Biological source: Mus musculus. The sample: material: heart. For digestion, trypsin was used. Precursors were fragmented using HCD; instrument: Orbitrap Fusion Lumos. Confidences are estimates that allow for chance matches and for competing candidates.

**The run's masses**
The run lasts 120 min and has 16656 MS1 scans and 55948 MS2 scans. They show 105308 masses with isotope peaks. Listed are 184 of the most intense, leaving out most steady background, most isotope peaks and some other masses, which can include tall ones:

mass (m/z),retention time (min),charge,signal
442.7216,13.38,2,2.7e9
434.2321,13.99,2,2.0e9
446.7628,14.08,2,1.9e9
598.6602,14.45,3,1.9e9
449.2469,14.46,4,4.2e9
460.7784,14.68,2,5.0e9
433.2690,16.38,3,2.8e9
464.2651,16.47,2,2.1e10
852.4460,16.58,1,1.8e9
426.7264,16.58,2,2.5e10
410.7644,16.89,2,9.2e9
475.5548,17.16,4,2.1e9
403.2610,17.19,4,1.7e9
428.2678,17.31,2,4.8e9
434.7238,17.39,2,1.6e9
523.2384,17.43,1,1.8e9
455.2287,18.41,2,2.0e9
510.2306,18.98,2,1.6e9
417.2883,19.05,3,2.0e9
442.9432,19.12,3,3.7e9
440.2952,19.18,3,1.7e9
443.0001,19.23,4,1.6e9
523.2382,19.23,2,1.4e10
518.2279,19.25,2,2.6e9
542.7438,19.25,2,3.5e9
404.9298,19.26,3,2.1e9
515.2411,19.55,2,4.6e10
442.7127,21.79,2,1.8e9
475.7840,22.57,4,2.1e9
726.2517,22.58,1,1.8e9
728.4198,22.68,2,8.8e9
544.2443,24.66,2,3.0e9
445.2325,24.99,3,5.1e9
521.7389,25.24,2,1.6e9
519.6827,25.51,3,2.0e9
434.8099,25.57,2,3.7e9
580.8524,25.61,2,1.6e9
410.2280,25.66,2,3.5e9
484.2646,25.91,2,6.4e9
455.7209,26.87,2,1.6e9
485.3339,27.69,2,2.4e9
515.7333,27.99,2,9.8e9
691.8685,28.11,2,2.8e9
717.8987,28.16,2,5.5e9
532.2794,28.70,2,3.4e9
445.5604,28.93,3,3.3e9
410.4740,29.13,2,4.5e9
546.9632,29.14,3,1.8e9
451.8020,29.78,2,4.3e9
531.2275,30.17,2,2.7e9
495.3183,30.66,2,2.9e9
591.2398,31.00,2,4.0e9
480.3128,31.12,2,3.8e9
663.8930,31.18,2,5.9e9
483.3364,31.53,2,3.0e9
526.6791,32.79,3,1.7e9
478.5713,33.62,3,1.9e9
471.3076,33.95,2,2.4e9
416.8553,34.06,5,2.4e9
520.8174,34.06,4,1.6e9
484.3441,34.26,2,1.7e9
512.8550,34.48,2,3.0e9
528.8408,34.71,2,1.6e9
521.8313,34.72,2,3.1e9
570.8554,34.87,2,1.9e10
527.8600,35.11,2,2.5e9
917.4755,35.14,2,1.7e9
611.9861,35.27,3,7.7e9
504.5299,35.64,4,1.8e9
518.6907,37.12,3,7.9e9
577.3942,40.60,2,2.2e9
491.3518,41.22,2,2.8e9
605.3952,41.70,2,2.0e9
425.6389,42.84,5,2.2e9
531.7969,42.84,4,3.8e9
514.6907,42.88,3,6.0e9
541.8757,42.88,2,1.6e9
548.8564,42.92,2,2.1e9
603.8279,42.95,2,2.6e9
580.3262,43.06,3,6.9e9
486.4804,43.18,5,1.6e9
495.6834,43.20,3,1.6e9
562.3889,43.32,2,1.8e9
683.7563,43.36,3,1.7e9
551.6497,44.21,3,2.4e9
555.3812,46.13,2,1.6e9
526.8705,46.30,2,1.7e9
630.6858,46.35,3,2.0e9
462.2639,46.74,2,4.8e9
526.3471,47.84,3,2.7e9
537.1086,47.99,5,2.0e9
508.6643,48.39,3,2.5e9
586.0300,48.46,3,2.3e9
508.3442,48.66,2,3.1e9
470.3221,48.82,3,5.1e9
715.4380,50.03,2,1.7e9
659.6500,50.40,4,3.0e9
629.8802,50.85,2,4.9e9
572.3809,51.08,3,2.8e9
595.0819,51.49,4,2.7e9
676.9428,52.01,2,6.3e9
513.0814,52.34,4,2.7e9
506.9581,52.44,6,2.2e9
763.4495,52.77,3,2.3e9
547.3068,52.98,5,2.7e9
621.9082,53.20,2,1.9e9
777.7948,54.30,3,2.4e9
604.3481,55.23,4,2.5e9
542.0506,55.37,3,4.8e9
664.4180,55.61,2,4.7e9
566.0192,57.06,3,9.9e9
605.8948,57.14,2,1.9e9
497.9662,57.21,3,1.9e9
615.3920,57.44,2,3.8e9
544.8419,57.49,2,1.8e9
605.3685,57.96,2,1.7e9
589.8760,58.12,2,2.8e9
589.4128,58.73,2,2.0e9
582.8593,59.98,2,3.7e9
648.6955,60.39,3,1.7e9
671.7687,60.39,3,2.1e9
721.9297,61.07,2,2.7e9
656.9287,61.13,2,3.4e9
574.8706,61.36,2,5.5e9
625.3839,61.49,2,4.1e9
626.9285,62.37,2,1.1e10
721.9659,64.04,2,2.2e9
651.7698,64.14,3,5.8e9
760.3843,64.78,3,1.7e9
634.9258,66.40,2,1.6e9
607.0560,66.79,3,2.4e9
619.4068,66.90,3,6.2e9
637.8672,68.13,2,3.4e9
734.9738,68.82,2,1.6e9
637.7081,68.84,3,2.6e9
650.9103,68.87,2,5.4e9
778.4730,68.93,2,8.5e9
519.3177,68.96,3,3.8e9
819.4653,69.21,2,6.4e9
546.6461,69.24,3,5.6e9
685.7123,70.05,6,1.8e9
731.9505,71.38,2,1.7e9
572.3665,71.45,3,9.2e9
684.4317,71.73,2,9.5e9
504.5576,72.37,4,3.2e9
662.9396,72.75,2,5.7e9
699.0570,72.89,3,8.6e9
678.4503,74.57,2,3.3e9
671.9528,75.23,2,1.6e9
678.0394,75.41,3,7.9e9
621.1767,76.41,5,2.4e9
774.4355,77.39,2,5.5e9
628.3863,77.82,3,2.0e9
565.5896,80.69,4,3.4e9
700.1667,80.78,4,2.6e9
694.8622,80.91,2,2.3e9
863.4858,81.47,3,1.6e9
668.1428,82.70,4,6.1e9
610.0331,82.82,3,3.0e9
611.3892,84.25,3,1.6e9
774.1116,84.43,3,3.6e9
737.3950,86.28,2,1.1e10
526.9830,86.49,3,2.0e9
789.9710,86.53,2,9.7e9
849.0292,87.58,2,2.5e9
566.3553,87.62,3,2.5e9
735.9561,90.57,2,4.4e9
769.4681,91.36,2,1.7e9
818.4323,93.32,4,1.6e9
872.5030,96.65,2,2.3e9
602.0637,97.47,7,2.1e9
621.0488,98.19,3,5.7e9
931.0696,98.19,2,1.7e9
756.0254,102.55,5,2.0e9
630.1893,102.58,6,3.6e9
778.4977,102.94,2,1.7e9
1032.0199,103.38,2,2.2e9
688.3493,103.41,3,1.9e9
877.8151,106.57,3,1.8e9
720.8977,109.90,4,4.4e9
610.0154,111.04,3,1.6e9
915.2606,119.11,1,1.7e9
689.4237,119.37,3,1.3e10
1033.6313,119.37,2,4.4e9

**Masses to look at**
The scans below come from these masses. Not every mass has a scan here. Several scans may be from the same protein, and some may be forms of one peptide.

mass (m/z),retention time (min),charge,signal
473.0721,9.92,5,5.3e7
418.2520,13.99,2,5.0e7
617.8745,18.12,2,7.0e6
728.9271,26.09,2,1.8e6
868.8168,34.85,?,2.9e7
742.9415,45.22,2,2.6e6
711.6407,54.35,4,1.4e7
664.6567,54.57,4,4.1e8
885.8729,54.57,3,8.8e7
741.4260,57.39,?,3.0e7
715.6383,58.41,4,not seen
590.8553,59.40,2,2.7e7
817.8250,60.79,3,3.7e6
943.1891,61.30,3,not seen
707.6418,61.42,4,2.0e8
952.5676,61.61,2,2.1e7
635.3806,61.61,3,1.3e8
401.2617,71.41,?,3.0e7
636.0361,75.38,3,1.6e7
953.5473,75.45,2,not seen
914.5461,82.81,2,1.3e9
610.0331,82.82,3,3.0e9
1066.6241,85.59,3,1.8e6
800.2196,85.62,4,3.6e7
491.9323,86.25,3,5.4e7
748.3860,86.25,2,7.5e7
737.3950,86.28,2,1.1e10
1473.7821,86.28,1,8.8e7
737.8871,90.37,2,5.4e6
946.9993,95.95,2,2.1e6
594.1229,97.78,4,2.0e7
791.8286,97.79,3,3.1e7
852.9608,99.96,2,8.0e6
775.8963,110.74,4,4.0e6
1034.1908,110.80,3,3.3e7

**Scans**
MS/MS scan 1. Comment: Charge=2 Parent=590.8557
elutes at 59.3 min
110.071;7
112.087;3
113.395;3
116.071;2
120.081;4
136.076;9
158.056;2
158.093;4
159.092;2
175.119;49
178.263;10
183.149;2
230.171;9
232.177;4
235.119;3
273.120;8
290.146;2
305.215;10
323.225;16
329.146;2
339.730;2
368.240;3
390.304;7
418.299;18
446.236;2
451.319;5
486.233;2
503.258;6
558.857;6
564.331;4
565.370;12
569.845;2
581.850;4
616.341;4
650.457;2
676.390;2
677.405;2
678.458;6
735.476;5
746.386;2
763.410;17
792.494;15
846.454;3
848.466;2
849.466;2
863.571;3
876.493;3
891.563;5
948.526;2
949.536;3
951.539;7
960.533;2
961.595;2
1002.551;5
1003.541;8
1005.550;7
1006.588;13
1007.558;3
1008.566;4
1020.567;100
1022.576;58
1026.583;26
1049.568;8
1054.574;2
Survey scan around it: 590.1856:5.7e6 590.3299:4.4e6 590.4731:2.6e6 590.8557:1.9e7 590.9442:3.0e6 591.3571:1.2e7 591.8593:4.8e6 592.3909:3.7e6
Assignments:
175.119	y_1
290.146	y_2
446.236	y_4
503.258	y_5
616.341	y_6
763.410	y_7
418.299	b_1
565.370	b_2
678.458	b_3
735.476	b_4
792.494	b_5
891.563	b_6
1006.588	b_7
158.093	y_1-NH3
273.120	y_2-NH3
486.233	y_5-NH3
746.386	y_7-NH3
390.304	a_1
650.457	a_3
863.571	a_6
581.850	prec-H2O++
329.146	int GGVD
112.087	imm R-NH3
120.081	imm F
305.215	tag ion
Possible sequences:
1. [TMTpro]-IFLGGVDR	very high

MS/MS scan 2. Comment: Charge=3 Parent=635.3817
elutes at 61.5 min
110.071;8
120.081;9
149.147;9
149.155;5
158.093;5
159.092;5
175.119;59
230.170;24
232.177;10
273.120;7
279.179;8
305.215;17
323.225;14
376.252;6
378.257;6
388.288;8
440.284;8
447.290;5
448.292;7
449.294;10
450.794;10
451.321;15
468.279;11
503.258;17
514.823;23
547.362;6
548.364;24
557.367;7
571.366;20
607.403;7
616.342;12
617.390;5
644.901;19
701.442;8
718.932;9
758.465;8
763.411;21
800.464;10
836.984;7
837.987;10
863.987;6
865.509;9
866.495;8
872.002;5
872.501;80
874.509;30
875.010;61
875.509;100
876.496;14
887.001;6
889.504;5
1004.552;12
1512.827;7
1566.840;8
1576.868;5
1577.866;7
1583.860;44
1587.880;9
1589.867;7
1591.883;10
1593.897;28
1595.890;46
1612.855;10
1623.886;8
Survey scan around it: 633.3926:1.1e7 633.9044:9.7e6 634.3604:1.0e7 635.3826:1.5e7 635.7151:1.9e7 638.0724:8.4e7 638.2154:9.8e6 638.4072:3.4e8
Against scan 1, the neutral mass is about 723.43 Da heavier. Shared peaks include that scan's y_1, y_5, y_6 and y_7.
Assignments:
175.119	y_1
503.258	y_5
616.342	y_6
763.411	y_7
876.496	y_8
1004.552	y_9
718.932	y_10++
468.279	b_1
450.794	b_2++
514.823	b_3++
571.366	b_4++
644.901	b_5++
701.442	b_6++
758.465	b_8++
865.509	b_10++
158.093	y_1-NH3
273.120	y_2-NH3
440.284	a_1
120.081	imm F
305.215	tag ion
Possible sequences:
1. [TMTpro]-YK[TMTpro]QIFLGGVDR	very high

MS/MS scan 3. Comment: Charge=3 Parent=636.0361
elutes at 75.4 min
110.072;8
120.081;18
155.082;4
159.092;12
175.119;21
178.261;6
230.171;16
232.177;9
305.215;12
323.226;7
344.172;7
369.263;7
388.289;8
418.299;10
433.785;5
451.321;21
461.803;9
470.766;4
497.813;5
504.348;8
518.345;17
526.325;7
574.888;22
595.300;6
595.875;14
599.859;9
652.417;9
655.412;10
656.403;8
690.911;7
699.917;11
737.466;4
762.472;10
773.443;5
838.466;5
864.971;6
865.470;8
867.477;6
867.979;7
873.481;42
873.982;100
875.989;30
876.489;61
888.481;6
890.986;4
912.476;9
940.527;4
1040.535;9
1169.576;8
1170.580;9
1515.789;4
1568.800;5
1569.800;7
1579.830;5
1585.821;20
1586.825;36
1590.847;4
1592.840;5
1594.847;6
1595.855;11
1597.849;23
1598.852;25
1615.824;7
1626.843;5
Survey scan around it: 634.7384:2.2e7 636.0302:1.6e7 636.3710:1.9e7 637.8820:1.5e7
Assignments:
175.119	y_1
595.300	y_4
912.476	y_7
1040.535	y_8
1169.576	y_9
369.263	b_1++
433.785	b_2++
497.813	b_3++
526.325	b_4++
599.859	b_5++
656.403	b_6++
699.917	b_7++
344.172	y_2-NH3
690.911	b_7-H2O++
120.081	imm F
159.092	imm W
305.215	tag ion
1170.580	y_9 isotope
Possible sequences:
1. [TMTpro]-K[TMTpro]EQGFLSFWR	very high

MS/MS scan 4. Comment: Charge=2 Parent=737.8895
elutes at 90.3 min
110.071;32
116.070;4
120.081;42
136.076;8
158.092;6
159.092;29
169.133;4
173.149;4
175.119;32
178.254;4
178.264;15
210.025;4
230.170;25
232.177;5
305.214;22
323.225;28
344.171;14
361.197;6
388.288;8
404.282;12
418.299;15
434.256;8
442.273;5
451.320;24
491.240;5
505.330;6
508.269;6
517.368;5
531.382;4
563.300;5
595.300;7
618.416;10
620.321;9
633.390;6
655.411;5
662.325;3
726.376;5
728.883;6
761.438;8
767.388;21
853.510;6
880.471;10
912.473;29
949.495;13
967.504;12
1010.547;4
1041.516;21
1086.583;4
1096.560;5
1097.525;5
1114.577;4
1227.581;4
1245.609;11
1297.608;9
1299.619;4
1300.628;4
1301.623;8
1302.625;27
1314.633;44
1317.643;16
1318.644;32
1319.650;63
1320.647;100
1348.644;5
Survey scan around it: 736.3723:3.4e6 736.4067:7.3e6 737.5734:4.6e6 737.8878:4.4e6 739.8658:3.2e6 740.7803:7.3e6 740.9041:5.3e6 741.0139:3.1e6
Relative to scan 3, the neutral mass is about 431.32 Da lighter. The peaks in common include scan 3's y_1, y_4 and y_7.
Assignments:
175.119	y_1
361.197	y_2
508.269	y_3
595.300	y_4
912.473	y_7
1041.516	y_8
434.256	b_1
563.300	b_2
620.321	b_3
767.388	b_4
880.471	b_5
967.504	b_6
1114.577	b_7
158.092	y_1-NH3
344.171	y_2-NH3
491.240	y_3-NH3
949.495	b_6-H2O
1096.560	b_7-H2O
1086.583	a_7
728.883	prec-H2O++
120.081	imm F
159.092	imm W
305.214	tag ion
Possible sequences:
1. [TMTpro]-EQ[Deamidated]GFLSFWR	very high

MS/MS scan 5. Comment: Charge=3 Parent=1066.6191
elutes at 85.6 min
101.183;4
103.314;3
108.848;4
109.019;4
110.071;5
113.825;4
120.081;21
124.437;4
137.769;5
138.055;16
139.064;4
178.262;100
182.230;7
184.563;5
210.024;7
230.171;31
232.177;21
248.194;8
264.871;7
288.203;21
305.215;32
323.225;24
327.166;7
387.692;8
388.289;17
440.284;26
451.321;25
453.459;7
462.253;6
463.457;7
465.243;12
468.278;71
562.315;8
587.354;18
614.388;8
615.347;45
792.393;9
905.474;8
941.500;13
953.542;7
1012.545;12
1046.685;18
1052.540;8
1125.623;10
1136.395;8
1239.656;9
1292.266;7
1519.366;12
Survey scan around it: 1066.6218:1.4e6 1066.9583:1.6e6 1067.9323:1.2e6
Assignments:
451.321	y_1
614.388	y_2
1046.685	y_3
1292.266	y_14++
468.278	b_1
615.347	b_2
941.500	b_5
1012.545	b_6
1125.623	b_7
1239.656	b_8
440.284	a_1
587.354	a_2
327.166	int PTQ
120.081	imm F
305.215	tag ion
Possible sequences:
1. [TMTpro]-YFPTQALNFAFK[TMTpro]DK[TMTpro]YK[TMTpro]	very high

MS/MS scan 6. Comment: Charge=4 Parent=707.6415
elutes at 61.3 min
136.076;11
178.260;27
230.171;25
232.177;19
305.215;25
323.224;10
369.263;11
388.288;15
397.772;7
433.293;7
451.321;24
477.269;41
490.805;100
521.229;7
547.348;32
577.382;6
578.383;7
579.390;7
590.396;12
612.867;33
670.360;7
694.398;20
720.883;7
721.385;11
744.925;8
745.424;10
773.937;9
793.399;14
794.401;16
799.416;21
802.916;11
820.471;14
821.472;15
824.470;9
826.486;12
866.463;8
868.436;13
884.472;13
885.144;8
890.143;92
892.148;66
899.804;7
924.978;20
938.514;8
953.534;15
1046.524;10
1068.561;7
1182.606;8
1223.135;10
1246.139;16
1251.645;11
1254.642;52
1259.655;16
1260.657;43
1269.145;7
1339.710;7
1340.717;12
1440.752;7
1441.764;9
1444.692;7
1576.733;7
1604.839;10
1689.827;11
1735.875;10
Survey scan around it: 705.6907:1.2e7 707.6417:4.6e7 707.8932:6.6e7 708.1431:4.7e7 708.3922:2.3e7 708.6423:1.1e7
Assignments:
451.321	y_1
953.534	y_4
477.269	y_4++
1068.561	y_5
1339.710	y_8
670.360	y_8++
1440.752	y_9
720.883	y_9++
369.263	b_1++
397.772	b_2++
433.293	b_3++
490.805	b_4++
547.348	b_5++
612.867	b_6++
694.398	b_7++
744.925	b_8++
590.396	y_2-NH3
136.076	imm Y
305.215	tag ion
721.385	y_9++ isotope
745.424	b_8++ isotope
1441.764	y_9 isotope
Possible sequences:
1. [TMTpro]-K[TMTpro]GADIMYTGTLDC[Carbamidomethyl]WRK[TMTpro]	very high

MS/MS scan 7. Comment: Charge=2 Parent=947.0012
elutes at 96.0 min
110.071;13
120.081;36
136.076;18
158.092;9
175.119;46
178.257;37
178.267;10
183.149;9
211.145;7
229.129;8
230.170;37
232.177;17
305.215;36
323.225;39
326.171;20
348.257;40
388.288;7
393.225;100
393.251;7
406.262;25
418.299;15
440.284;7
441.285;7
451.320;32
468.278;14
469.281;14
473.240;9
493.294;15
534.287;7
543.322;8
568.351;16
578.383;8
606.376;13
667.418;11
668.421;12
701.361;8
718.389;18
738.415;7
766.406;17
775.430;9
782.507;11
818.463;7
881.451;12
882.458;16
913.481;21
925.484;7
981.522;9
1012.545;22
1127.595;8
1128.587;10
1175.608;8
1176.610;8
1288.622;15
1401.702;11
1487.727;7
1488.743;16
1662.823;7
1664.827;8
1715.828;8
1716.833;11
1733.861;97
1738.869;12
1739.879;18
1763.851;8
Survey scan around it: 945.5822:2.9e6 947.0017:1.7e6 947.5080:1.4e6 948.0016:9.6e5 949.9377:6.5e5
Assignments:
175.119	y_1
393.225	y_3
718.389	y_6
881.451	y_7
1127.595	y_9
1487.727	y_12
406.262	b_1
493.294	b_2
606.376	b_3
766.406	b_4
913.481	b_5
1012.545	b_6
1175.608	b_7
158.092	y_1-NH3
229.129	y_2-NH3
701.361	y_6-NH3
578.383	a_3
738.415	a_4
326.171	int PLD
473.240	int PLDF
120.081	imm F
136.076	imm Y
305.215	tag ion
1176.610	b_7 isotope
Possible sequences:
1. [TMTpro]-TSLC[Carbamidomethyl]FVYPLDFAR	very high

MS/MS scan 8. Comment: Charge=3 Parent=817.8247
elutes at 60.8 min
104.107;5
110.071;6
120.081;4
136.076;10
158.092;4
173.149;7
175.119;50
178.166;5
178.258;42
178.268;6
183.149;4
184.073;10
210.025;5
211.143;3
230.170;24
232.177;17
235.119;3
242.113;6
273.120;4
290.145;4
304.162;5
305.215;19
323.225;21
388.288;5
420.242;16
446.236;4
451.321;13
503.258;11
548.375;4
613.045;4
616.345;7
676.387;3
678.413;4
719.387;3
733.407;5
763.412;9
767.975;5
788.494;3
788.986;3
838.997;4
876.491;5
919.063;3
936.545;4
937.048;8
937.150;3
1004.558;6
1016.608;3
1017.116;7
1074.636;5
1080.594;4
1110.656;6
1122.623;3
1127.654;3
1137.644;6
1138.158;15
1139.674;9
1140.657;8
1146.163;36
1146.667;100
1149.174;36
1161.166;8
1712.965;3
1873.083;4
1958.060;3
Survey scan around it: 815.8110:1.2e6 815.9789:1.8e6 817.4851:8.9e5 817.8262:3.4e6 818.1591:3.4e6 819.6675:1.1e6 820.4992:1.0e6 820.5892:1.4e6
Compared with scan 2, this peptide measures about 547.33 Da heavier. Shared peaks include that scan's y_1, y_5, y_6, y_7, y_8 and y_9. Shifted by that mass, divided by the ion's charge: that scan's b_3++ to 788.494 (b_5++ here).
Assignments:
175.119	y_1
290.145	y_2
446.236	y_4
503.258	y_5
616.345	y_6
763.412	y_7
876.491	y_8
1004.558	y_9
1016.608	y_12++
420.242	b_1
788.494	b_5++
158.092	y_1-NH3
273.120	y_2-NH3
120.081	imm F
136.076	imm Y
305.215	tag ion
1017.116	y_12++ isotope
Possible sequences:
1. [TMTpro]-DK[TMTpro]YK[TMTpro]QIFLGGVDR	very high

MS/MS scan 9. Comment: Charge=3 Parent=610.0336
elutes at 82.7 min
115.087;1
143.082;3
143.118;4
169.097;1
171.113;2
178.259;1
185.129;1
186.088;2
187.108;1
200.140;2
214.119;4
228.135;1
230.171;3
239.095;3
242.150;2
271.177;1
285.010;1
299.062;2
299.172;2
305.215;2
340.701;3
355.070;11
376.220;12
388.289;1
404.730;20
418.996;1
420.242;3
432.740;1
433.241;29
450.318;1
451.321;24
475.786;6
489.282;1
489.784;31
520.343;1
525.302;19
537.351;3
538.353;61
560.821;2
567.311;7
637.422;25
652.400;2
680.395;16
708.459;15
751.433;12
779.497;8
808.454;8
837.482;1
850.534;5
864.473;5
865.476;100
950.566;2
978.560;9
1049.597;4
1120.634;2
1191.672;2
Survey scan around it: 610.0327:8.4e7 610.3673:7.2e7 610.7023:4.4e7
Assignments:
451.321	y_1
538.353	y_2
637.422	y_3
708.459	y_4
779.497	y_5
850.534	y_6
420.242	b_1
567.311	b_2
680.395	b_3
751.433	b_4
808.454	b_5
865.476	b_6
978.560	b_7
1049.597	b_8
1120.634	b_9
1191.672	b_10
520.343	y_2-H2O
652.400	a_3
837.482	a_6
950.566	a_7
115.087	int AA-CO
143.082	int AA
143.118	int GI-CO
169.097	int VS-H2O
171.113	int GI
185.129	int LA
186.088	int AGG
187.108	int VS
214.119	int AAA
228.135	int GGI
242.150	int LAG
299.172	int LAGG
305.215	tag ion
Possible sequences:
1. [TMTpro]-DFLAGGIAAAVSK[TMTpro]	very high

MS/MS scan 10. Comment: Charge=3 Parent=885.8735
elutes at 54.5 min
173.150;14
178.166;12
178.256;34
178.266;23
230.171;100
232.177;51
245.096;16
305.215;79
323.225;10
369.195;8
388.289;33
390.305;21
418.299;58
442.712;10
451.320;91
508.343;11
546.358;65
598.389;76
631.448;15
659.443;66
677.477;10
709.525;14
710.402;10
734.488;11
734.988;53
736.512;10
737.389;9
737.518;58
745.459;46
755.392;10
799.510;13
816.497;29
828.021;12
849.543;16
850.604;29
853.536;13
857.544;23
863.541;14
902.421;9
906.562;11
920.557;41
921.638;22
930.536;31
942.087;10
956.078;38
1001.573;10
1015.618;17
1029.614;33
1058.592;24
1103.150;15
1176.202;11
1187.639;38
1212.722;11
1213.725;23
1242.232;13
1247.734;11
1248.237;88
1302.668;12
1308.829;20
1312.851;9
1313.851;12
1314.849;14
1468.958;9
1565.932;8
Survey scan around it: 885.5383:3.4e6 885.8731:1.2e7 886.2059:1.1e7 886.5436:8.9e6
Assignments:
451.320	y_1
598.389	y_2
745.459	y_3
816.497	y_4
930.536	y_5
1001.573	y_6
1058.592	y_7
1187.639	y_8
1302.668	y_9
737.518	b_1
850.604	b_2
921.638	b_3
677.477	b_4++
1468.958	b_5
734.988	b_5++
799.510	b_6++
828.021	b_7++
863.541	b_8++
920.557	b_9++
956.078	b_10++
1029.614	b_11++
1103.150	b_12++
709.525	a_1
305.215	tag ion
Possible sequences:
1. [TMTpro]-K[TMTpro]IAK[TMTpro]DEGANAFFK[TMTpro]	very high

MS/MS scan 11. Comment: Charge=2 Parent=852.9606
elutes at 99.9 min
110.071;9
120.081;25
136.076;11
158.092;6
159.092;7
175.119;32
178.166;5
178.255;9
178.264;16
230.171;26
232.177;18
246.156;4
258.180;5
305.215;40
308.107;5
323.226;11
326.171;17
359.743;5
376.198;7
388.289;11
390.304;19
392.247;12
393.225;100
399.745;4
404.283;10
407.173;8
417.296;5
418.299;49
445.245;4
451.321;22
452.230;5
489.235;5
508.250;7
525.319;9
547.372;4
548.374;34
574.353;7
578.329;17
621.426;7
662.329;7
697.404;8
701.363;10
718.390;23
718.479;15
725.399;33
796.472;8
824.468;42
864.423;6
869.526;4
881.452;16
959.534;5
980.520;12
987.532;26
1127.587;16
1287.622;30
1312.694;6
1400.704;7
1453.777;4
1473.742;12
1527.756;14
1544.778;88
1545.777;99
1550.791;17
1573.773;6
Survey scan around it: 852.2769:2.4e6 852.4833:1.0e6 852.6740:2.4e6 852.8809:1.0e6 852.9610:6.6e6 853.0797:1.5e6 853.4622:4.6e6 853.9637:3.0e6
Compared with scan 7, this peptide measures about 188.08 Da lighter. Recurring here: scan 7's y_1, y_3, y_6, y_7 and y_9. Shifted by that mass: that scan's b_3 to 418.299 (b_1 here), b_4 to 578.329 (b_2 here), b_5 to 725.399 (b_3 here), b_6 to 824.468 (b_4 here), b_7 to 987.532 (b_5 here).
Assignments:
175.119	y_1
246.156	y_2
393.225	y_3
508.250	y_4
718.390	y_6
881.452	y_7
980.520	y_8
1127.587	y_9
1287.622	y_10
418.299	b_1
578.329	b_2
725.399	b_3
824.468	b_4
987.532	b_5
1312.694	b_8
158.092	y_1-NH3
376.198	y_3-NH3
701.363	y_6-NH3
864.423	y_7-NH3
390.304	a_1
697.404	a_3
796.472	a_4
959.534	a_5
308.107	int C[Carbamidomethyl]F
326.171	int PLD
407.173	int C[Carbamidomethyl]FV
489.235	int YPLD
120.081	imm F
136.076	imm Y
305.215	tag ion
Possible sequences:
1. [TMTpro]-LC[Carbamidomethyl]FVYPLDFAR	very high

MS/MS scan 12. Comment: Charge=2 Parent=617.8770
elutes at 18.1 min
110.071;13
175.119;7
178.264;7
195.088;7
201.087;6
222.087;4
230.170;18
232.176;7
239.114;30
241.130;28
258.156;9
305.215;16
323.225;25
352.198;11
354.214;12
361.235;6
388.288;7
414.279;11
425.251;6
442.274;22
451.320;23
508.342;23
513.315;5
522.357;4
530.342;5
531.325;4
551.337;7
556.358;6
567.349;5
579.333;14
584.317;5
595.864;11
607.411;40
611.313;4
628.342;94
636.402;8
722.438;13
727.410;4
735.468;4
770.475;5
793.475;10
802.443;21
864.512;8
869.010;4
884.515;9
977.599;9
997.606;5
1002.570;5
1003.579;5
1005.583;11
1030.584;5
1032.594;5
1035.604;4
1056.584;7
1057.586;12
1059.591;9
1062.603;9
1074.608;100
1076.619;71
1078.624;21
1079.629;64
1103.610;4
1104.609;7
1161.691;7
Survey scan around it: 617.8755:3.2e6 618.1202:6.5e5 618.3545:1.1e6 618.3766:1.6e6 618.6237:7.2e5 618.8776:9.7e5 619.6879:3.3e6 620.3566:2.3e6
Assignments:
451.320	y_1
508.342	y_2
607.411	y_3
722.438	y_4
793.475	y_5
864.512	y_6
977.599	y_7
567.349	y_8++
258.156	b_2
442.274	b_4
513.315	b_5
628.342	b_6
727.410	b_7
241.130	b_2-NH3
354.214	b_3-NH3
425.251	b_4-NH3
611.313	b_6-NH3
305.215	tag ion
Possible sequences:
1. TRLAADVGK[TMTpro]	very high

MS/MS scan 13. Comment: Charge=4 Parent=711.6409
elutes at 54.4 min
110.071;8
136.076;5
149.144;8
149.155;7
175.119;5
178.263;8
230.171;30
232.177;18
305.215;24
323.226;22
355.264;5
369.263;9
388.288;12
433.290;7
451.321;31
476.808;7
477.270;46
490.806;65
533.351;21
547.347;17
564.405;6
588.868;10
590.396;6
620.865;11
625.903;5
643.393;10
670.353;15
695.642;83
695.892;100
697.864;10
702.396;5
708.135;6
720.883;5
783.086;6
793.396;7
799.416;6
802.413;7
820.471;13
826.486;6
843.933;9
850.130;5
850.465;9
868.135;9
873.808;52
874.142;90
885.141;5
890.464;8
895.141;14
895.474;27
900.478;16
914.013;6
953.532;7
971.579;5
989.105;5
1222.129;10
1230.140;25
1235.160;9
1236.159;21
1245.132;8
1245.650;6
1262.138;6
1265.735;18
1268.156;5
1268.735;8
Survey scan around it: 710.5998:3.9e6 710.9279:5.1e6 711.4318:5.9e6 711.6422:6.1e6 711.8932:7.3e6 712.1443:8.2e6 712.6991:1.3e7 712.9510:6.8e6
Against scan 6, this peptide measures about 16.00 Da heavier. The peaks in common include scan 6's b_1++, b_3++, b_4++, b_5++, y_1, y_4, y_4++ and y_9++. Shifted by that mass, divided by the ion's charge: that scan's b_6++ to 620.865, b_7++ to 702.396.
Assignments:
451.321	y_1
953.532	y_4
477.270	y_4++
720.883	y_9++
802.413	y_10++
369.263	b_1++
433.290	b_3++
490.806	b_4++
547.347	b_5++
620.865	b_6++
702.396	b_7++
590.396	y_2-NH3
695.642	prec-CH4SO++++
136.076	imm Y
305.215	tag ion
695.892	prec-CH4SO++++ isotope
Possible sequences:
1. [TMTpro]-K[TMTpro]GADIM[Oxidation]YTGTLDC[Carbamidomethyl]WRK[TMTpro]	very high

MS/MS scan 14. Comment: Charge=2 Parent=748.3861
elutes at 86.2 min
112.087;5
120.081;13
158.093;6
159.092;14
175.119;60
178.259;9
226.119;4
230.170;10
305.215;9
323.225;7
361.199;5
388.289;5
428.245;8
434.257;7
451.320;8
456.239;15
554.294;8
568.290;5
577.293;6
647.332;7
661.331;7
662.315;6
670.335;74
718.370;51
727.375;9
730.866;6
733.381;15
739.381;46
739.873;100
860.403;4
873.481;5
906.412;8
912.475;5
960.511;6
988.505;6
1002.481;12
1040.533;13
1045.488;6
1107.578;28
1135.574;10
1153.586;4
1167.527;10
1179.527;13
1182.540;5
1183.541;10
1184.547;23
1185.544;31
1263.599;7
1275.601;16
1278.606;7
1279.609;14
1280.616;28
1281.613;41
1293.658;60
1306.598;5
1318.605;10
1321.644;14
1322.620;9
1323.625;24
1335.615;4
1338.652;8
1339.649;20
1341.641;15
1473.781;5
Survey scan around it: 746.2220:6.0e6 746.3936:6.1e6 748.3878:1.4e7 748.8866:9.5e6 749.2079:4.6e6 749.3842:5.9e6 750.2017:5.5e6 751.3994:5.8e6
Relative to scan 4, the neutral mass is about 20.99 Da heavier. Recurring here: scan 4's y_1, y_2 and y_7. Shifted by that mass: scan 4's b_6 to 988.505, b_7 to 1135.574.
Assignments:
175.119	y_1
361.199	y_2
912.475	y_7
1040.533	y_8
456.239	b_1
988.505	b_6
1135.574	b_7
1321.644	b_8
158.093	y_1-NH3
577.293	y_4-H2O
428.245	a_1
960.511	a_6
1107.578	a_7
1293.658	a_8
739.381	prec-H2O++
739.873	prec-NH3++
112.087	imm R-NH3
120.081	imm F
159.092	imm W
305.215	tag ion
Possible sequences:
1. [TMTpro]-EQGFLSFWR and a sodium ion in place of a proton (+21.982 Da), position not fixed by the fragments	high

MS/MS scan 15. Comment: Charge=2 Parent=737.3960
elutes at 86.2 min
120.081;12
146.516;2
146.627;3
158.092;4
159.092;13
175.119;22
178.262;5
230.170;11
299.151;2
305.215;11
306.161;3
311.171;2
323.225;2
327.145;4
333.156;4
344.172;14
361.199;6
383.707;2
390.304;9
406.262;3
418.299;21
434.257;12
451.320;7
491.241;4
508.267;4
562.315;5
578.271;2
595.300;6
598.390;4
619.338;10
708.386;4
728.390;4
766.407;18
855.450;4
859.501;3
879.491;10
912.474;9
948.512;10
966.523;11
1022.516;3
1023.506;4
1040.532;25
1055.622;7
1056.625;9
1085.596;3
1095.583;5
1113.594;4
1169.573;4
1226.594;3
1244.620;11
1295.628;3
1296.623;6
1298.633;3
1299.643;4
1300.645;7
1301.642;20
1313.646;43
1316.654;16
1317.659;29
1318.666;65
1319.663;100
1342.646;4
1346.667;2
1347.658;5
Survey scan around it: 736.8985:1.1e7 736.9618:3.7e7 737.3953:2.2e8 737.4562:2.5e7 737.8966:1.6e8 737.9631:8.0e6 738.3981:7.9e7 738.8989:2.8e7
Compared with scan 4, this peptide measures about 0.99 Da lighter. The peaks in common include scan 4's b_1, y_1, y_2, y_3, y_4 and y_7. Moved by the same mass: scan 4's b_2 to 562.315, b_3 to 619.338, b_4 to 766.407, b_5 to 879.491, b_6 to 966.523.
Assignments:
175.119	y_1
361.199	y_2
508.267	y_3
595.300	y_4
708.386	y_5
855.450	y_6
912.474	y_7
1040.532	y_8
434.257	b_1
562.315	b_2
619.338	b_3
766.407	b_4
879.491	b_5
966.523	b_6
1113.594	b_7
158.092	y_1-NH3
344.172	y_2-NH3
491.241	y_3-NH3
578.271	y_4-NH3
1022.516	y_8-H2O
1023.506	y_8-NH3
948.512	b_6-H2O
1095.583	b_7-H2O
406.262	a_1
1085.596	a_7
728.390	prec-H2O++
333.156	int QGF
120.081	imm F
159.092	imm W
305.215	tag ion
Possible sequences:
1. [TMTpro]-EQGFLSFWR	very high

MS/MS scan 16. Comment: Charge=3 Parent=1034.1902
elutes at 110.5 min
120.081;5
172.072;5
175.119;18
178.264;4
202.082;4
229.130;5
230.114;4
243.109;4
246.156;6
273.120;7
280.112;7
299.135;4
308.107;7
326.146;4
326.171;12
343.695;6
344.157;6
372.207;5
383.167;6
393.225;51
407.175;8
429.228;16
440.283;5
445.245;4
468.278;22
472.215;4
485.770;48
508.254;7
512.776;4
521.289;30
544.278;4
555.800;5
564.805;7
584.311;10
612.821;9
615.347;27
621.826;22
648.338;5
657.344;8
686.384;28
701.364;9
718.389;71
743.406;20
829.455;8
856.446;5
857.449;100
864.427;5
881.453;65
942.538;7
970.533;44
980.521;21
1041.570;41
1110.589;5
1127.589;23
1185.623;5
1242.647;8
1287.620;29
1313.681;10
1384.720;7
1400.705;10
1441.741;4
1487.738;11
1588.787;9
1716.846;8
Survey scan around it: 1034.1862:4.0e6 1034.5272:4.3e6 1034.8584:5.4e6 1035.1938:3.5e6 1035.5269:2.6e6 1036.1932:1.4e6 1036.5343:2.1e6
Relative to scan 7, this peptide measures about 1207.56 Da heavier. Recurring here: that scan's y_1, y_3, y_6, y_7, y_9 and y_12.
Assignments:
175.119	y_1
246.156	y_2
393.225	y_3
508.254	y_4
718.389	y_6
881.453	y_7
980.521	y_8
1127.589	y_9
1287.620	y_10
1400.705	y_11
1487.738	y_12
1588.787	y_13
1716.846	y_15
468.278	b_1
615.347	b_2
686.384	b_3
743.406	b_4
857.449	b_5
970.533	b_6
1041.570	b_7
1185.623	b_9
1242.647	b_10
1313.681	b_11
1384.720	b_12
1441.741	b_13
229.130	y_2-NH3
701.364	y_6-NH3
864.427	y_7-NH3
1110.589	b_8-H2O
440.283	a_1
829.455	a_5
942.538	a_6
172.072	int GN
202.082	int SGG
230.114	int GAT
243.109	int AGN
273.120	int ASGG
280.112	int C[Carbamidomethyl]F-CO
308.107	int C[Carbamidomethyl]F
326.171	int PLD
407.175	int C[Carbamidomethyl]FV
544.278	int PLDFA
120.081	imm F
Possible sequences:
1. [TMTpro]-YFAGNLASGGAAGATSLC[Carbamidomethyl]FVYPLDFAR	very high

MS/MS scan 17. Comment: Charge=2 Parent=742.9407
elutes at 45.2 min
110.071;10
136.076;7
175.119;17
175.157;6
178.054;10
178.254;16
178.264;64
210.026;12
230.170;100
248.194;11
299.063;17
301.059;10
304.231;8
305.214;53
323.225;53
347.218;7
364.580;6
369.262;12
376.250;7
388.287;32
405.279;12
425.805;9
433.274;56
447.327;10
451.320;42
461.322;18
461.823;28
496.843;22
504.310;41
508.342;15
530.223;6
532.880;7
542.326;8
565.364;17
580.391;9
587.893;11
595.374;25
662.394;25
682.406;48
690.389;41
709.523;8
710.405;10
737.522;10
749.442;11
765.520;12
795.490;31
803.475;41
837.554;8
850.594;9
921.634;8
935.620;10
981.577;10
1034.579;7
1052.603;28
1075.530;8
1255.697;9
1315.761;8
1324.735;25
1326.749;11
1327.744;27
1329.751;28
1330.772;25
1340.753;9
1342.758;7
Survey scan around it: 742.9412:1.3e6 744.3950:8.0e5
Assignments:
451.320	y_1
508.342	y_2
595.374	y_3
682.406	y_4
795.490	y_5
981.577	y_6
1052.603	y_7
433.274	b_1
504.310	b_2
690.389	b_3
803.475	b_4
405.279	a_1
662.394	a_3
305.214	tag ion
Possible sequences:
1. [TMTpro]-QAWISSGK[TMTpro]	very high

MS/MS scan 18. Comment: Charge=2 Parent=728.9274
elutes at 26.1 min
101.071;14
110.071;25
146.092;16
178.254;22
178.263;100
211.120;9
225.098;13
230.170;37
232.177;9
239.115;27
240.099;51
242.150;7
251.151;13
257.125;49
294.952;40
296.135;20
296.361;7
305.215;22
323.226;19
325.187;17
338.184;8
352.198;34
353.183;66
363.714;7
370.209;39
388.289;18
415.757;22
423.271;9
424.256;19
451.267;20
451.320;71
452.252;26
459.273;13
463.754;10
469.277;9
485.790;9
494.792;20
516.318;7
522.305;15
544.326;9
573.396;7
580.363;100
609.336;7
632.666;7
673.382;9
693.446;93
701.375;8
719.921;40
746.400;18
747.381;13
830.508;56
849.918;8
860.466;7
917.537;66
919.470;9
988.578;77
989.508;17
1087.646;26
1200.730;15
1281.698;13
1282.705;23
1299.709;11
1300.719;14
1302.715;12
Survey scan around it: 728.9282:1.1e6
Assignments:
451.320	y_1
580.363	y_2
693.446	y_3
830.508	y_4
917.537	y_5
459.273	y_5++
988.578	y_6
494.792	y_6++
1087.646	y_7
544.326	y_7++
1200.730	y_8
257.125	b_2
370.209	b_3
469.277	b_4
485.790	y_6-H2O++
239.115	b_2-H2O
240.099	b_2-NH3
352.198	b_3-H2O
353.183	b_3-NH3
451.267	b_4-H2O
452.252	b_4-NH3
522.305	b_5-H2O
609.336	b_6-H2O
746.400	b_7-H2O
747.381	b_7-NH3
860.466	b_8-NH3
989.508	b_9-NH3
101.071	a_1
719.921	prec-H2O++
225.098	int SH
242.150	int QL
251.151	int HL
296.135	int ASH
338.184	int SHL
110.071	imm H
305.215	tag ion
Possible sequences:
1. QQLVASHLEK[TMTpro]	very high

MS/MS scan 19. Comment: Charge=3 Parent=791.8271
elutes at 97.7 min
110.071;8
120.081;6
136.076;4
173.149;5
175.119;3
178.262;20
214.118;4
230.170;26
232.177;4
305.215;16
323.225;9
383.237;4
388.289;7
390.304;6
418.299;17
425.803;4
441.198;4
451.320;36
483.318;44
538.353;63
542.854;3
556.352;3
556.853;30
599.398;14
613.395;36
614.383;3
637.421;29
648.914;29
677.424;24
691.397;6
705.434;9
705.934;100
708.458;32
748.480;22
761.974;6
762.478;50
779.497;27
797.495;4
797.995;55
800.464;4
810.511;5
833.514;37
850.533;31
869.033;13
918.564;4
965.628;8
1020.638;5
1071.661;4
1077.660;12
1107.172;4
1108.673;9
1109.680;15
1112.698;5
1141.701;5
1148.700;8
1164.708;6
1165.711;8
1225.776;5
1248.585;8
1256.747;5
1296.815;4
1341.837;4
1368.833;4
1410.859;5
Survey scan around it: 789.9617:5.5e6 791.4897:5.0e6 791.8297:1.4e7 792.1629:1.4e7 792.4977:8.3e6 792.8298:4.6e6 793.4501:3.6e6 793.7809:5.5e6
Compared with scan 9, this peptide measures about 545.38 Da heavier. The peaks in common include that scan's y_1, y_2, y_3, y_4, y_5 and y_6. Moved by the same mass: scan 9's b_1 to 965.628 (b_3 here), b_2 to 1112.698 (b_4 here), b_3 to 1225.776 (b_5 here), b_4 to 1296.815 (b_6 here), b_6 to 1410.859 (b_8 here).
Assignments:
451.320	y_1
538.353	y_2
637.421	y_3
708.458	y_4
779.497	y_5
850.533	y_6
1020.638	y_8
1077.660	y_9
1148.700	y_10
418.299	b_1
425.803	b_2++
965.628	b_3
483.318	b_3++
1112.698	b_4
556.853	b_4++
1225.776	b_5
613.395	b_5++
1296.815	b_6
648.914	b_6++
677.424	b_7++
1410.859	b_8
705.934	b_8++
762.478	b_9++
797.995	b_10++
833.514	b_11++
869.033	b_12++
918.564	b_13++
390.304	a_1
214.118	int AAA
120.081	imm F
305.215	tag ion
Possible sequences:
1. [TMTpro]-LK[TMTpro]DFLAGGIAAAVSK[TMTpro]	very high

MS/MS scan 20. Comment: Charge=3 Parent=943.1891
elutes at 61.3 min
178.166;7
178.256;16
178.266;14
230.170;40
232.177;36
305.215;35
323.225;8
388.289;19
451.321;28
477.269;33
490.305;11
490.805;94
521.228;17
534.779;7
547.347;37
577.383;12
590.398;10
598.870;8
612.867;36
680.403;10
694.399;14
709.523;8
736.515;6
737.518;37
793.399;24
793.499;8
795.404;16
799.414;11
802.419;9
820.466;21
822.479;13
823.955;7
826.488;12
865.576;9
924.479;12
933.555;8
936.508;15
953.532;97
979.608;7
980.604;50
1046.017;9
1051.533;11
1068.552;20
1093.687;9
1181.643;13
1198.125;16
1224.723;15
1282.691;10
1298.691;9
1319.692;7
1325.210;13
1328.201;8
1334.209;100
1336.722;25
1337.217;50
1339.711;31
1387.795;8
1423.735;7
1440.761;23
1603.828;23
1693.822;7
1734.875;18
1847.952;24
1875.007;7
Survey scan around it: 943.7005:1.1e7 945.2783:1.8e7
Same neutral mass as scan 6, at another charge and at about the same time. Recurring here: that scan's b_6++, b_7++, y_1, y_4, y_4++, y_5, y_8 and y_9.
Assignments:
451.321	y_1
793.499	y_3
953.532	y_4
477.269	y_4++
1068.552	y_5
534.779	y_5++
1181.643	y_6
1282.691	y_7
1339.711	y_8
1440.761	y_9
1603.828	y_10
802.419	y_10++
1734.875	y_11
1847.952	y_12
924.479	y_12++
1046.017	y_15++
737.518	b_1
865.576	b_3
980.604	b_4
490.805	b_4++
1093.687	b_5
547.347	b_5++
1224.723	b_6
612.867	b_6++
1387.795	b_7
694.399	b_7++
823.955	b_10++
1875.007	b_12
590.398	y_2-NH3
936.508	y_4-NH3
1051.533	y_5-NH3
1423.735	y_9-NH3
709.523	a_1
305.215	tag ion
Possible sequences:
1. [TMTpro]-K[TMTpro]GADIMYTGTLDC[Carbamidomethyl]WRK[TMTpro]	very high

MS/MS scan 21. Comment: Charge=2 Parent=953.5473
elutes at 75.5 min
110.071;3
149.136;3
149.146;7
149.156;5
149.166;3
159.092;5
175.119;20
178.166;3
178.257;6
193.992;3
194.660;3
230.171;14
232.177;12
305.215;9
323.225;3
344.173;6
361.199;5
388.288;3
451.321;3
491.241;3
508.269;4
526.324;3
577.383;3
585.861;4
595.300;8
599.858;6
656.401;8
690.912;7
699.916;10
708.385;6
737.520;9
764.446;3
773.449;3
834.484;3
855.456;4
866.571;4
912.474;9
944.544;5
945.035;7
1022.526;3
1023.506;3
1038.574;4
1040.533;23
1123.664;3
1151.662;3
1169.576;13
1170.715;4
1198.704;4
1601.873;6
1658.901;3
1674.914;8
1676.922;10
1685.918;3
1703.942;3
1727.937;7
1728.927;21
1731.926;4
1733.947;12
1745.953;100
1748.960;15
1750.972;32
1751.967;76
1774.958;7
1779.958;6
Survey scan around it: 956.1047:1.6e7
The same neutral mass as scan 3, at another charge and at about the same time. The peaks in common include scan 3's b_5++, b_6++, b_7++, y_1, y_4, y_7, y_8 and y_9.
Assignments:
175.119	y_1
361.199	y_2
508.269	y_3
595.300	y_4
708.385	y_5
855.456	y_6
912.474	y_7
1040.533	y_8
1169.576	y_9
737.520	b_1
1198.704	b_5
599.858	b_5++
656.401	b_6++
699.916	b_7++
773.449	b_8++
344.173	y_2-NH3
491.241	y_3-NH3
1022.526	y_8-H2O
1023.506	y_8-NH3
690.912	b_7-H2O++
764.446	b_8-H2O++
1170.715	a_5
944.544	prec-H2O++
945.035	prec-NH3++
159.092	imm W
305.215	tag ion
Possible sequences:
1. [TMTpro]-K[TMTpro]EQGFLSFWR	very high

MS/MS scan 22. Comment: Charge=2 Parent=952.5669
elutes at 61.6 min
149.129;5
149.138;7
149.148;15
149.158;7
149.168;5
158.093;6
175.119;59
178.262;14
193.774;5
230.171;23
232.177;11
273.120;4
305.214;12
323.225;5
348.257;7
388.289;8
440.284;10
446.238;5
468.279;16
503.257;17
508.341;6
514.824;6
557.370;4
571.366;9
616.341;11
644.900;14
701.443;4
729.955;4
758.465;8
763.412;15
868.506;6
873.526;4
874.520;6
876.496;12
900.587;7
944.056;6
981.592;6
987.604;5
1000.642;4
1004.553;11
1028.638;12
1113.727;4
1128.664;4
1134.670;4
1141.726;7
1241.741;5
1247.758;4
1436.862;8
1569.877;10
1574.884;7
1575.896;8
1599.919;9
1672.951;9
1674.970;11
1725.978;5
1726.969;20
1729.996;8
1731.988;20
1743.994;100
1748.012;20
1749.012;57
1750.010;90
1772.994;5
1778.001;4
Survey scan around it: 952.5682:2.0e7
Same neutral mass as scan 2, in a different charge state and at about the same time. Recurring here: that scan's b_6++, b_8++, y_1, y_5, y_6, y_7, y_8 and y_9.
Assignments:
175.119	y_1
446.238	y_4
503.257	y_5
616.341	y_6
763.412	y_7
876.496	y_8
1004.553	y_9
1436.862	y_10
468.279	b_1
900.587	b_2
1028.638	b_3
1141.726	b_4
644.900	b_5++
701.443	b_6++
729.955	b_7++
758.465	b_8++
158.093	y_1-NH3
273.120	y_2-NH3
440.284	a_1
1000.642	a_3
1113.727	a_4
944.056	prec-NH3++
305.214	tag ion
Possible sequences:
1. [TMTpro]-YK[TMTpro]QIFLGGVDR	very high

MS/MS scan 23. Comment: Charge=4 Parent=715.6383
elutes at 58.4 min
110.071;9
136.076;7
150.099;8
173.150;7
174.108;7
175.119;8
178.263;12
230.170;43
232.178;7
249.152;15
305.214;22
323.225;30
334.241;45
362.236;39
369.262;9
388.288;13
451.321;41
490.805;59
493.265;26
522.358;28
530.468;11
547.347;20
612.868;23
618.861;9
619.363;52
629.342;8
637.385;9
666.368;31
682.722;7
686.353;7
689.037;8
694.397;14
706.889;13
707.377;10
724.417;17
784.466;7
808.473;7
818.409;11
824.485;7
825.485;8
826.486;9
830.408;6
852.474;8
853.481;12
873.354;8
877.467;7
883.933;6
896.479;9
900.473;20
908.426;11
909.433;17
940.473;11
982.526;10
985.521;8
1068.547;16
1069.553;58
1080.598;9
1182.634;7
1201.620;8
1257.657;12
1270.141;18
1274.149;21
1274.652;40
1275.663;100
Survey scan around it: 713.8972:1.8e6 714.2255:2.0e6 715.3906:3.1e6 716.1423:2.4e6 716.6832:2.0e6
Against scan 20, this peptide measures about 31.98 Da heavier. Shared peaks include scan 20's b_4++, b_5++, b_6++, b_7++ and y_1. Moved by the same mass, divided by the ion's charge: scan 20's y_3 to 825.485, y_4 to 985.521, y_4++ to 493.265, y_10++ to 818.409, y_12++ to 940.473.
Assignments:
451.321	y_1
825.485	y_3
985.521	y_4
493.265	y_4++
686.353	y_8++
818.409	y_10++
883.933	y_11++
940.473	y_12++
369.262	b_1++
490.805	b_4++
547.347	b_5++
612.868	b_6++
694.397	b_7++
136.076	imm Y
305.214	tag ion
Possible sequences:
1. [TMTpro]-K[TMTpro]GADIMYTGTLDC[Carbamidomethyl]W[Dioxidation]RK[TMTpro]	high

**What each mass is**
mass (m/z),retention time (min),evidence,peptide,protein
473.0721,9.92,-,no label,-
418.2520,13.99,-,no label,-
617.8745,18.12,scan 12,TRLAADVGK[TMTpro],Slc25a4 (or a close relative)
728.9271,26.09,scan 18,QQLVASHLEK[TMTpro],Dctn2
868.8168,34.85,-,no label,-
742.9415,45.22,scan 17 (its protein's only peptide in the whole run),[TMTpro]-QAWISSGK[TMTpro],Cutc (rests on one peptide)
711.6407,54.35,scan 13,[TMTpro]-K[TMTpro]GADIM[Oxidation]YTGTLDC[Carbamidomethyl]WRK[TMTpro],Slc25a4
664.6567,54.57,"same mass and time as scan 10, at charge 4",[TMTpro]-K[TMTpro]IAK[TMTpro]DEGANAFFK[TMTpro],Slc25a4
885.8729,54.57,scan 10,[TMTpro]-K[TMTpro]IAK[TMTpro]DEGANAFFK[TMTpro],Slc25a4
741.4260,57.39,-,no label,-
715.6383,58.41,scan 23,[TMTpro]-K[TMTpro]GADIMYTGTLDC[Carbamidomethyl]W[Dioxidation]RK[TMTpro],Slc25a4
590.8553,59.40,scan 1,[TMTpro]-IFLGGVDR,Slc25a4
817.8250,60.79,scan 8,[TMTpro]-DK[TMTpro]YK[TMTpro]QIFLGGVDR,Slc25a4
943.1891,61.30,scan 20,[TMTpro]-K[TMTpro]GADIMYTGTLDC[Carbamidomethyl]WRK[TMTpro],Slc25a4
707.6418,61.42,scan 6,[TMTpro]-K[TMTpro]GADIMYTGTLDC[Carbamidomethyl]WRK[TMTpro],Slc25a4
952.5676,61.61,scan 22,[TMTpro]-YK[TMTpro]QIFLGGVDR,Slc25a4
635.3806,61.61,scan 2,[TMTpro]-YK[TMTpro]QIFLGGVDR,Slc25a4
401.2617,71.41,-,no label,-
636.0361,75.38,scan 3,[TMTpro]-K[TMTpro]EQGFLSFWR,Slc25a4
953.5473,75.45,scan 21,[TMTpro]-K[TMTpro]EQGFLSFWR,Slc25a4
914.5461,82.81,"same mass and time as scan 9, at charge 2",[TMTpro]-DFLAGGIAAAVSK[TMTpro],Slc25a4
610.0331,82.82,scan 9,[TMTpro]-DFLAGGIAAAVSK[TMTpro],Slc25a4
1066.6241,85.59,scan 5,[TMTpro]-YFPTQALNFAFK[TMTpro]DK[TMTpro]YK[TMTpro],Slc25a4 (or a close relative)
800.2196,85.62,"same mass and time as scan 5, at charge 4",[TMTpro]-YFPTQALNFAFK[TMTpro]DK[TMTpro]YK[TMTpro],Slc25a4 (or a close relative)
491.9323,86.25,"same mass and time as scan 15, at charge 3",[TMTpro]-EQGFLSFWR,Slc25a4
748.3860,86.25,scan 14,[TMTpro]-EQGFLSFWR with a sodium ion in place of a proton (+21.982 Da); the site is not settled,Slc25a4
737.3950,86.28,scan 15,[TMTpro]-EQGFLSFWR,Slc25a4
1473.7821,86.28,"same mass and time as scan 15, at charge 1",[TMTpro]-EQGFLSFWR,Slc25a4
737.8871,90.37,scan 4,[TMTpro]-EQ[Deamidated]GFLSFWR,Slc25a4
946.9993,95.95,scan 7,[TMTpro]-TSLC[Carbamidomethyl]FVYPLDFAR,Slc25a4 (or a close relative)
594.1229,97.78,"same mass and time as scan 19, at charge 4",[TMTpro]-LK[TMTpro]DFLAGGIAAAVSK[TMTpro],Slc25a4
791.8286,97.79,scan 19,[TMTpro]-LK[TMTpro]DFLAGGIAAAVSK[TMTpro],Slc25a4
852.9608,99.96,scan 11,[TMTpro]-LC[Carbamidomethyl]FVYPLDFAR,Slc25a4 (or a close relative)
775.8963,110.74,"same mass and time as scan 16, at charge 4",[TMTpro]-YFAGNLASGGAAGATSLC[Carbamidomethyl]FVYPLDFAR,Slc25a4 (or a close relative)
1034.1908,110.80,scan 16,[TMTpro]-YFAGNLASGGAAGATSLC[Carbamidomethyl]FVYPLDFAR,Slc25a4 (or a close relative)

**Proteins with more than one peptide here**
- Scans 1, 2, 3, 4, 5, 6, 7, 8, 9, 10, 11, 12, 13, 14, 15, 16, 19, 20, 21, 22 and 23: 14 peptides of ADP/ATP translocase 1 (Slc25a4, P48962). These scans cover residues 9-23, 63-72, 81-105, 112-147 and 245-272 of its 298 residues. 5 of the peptides could also come from a close relative.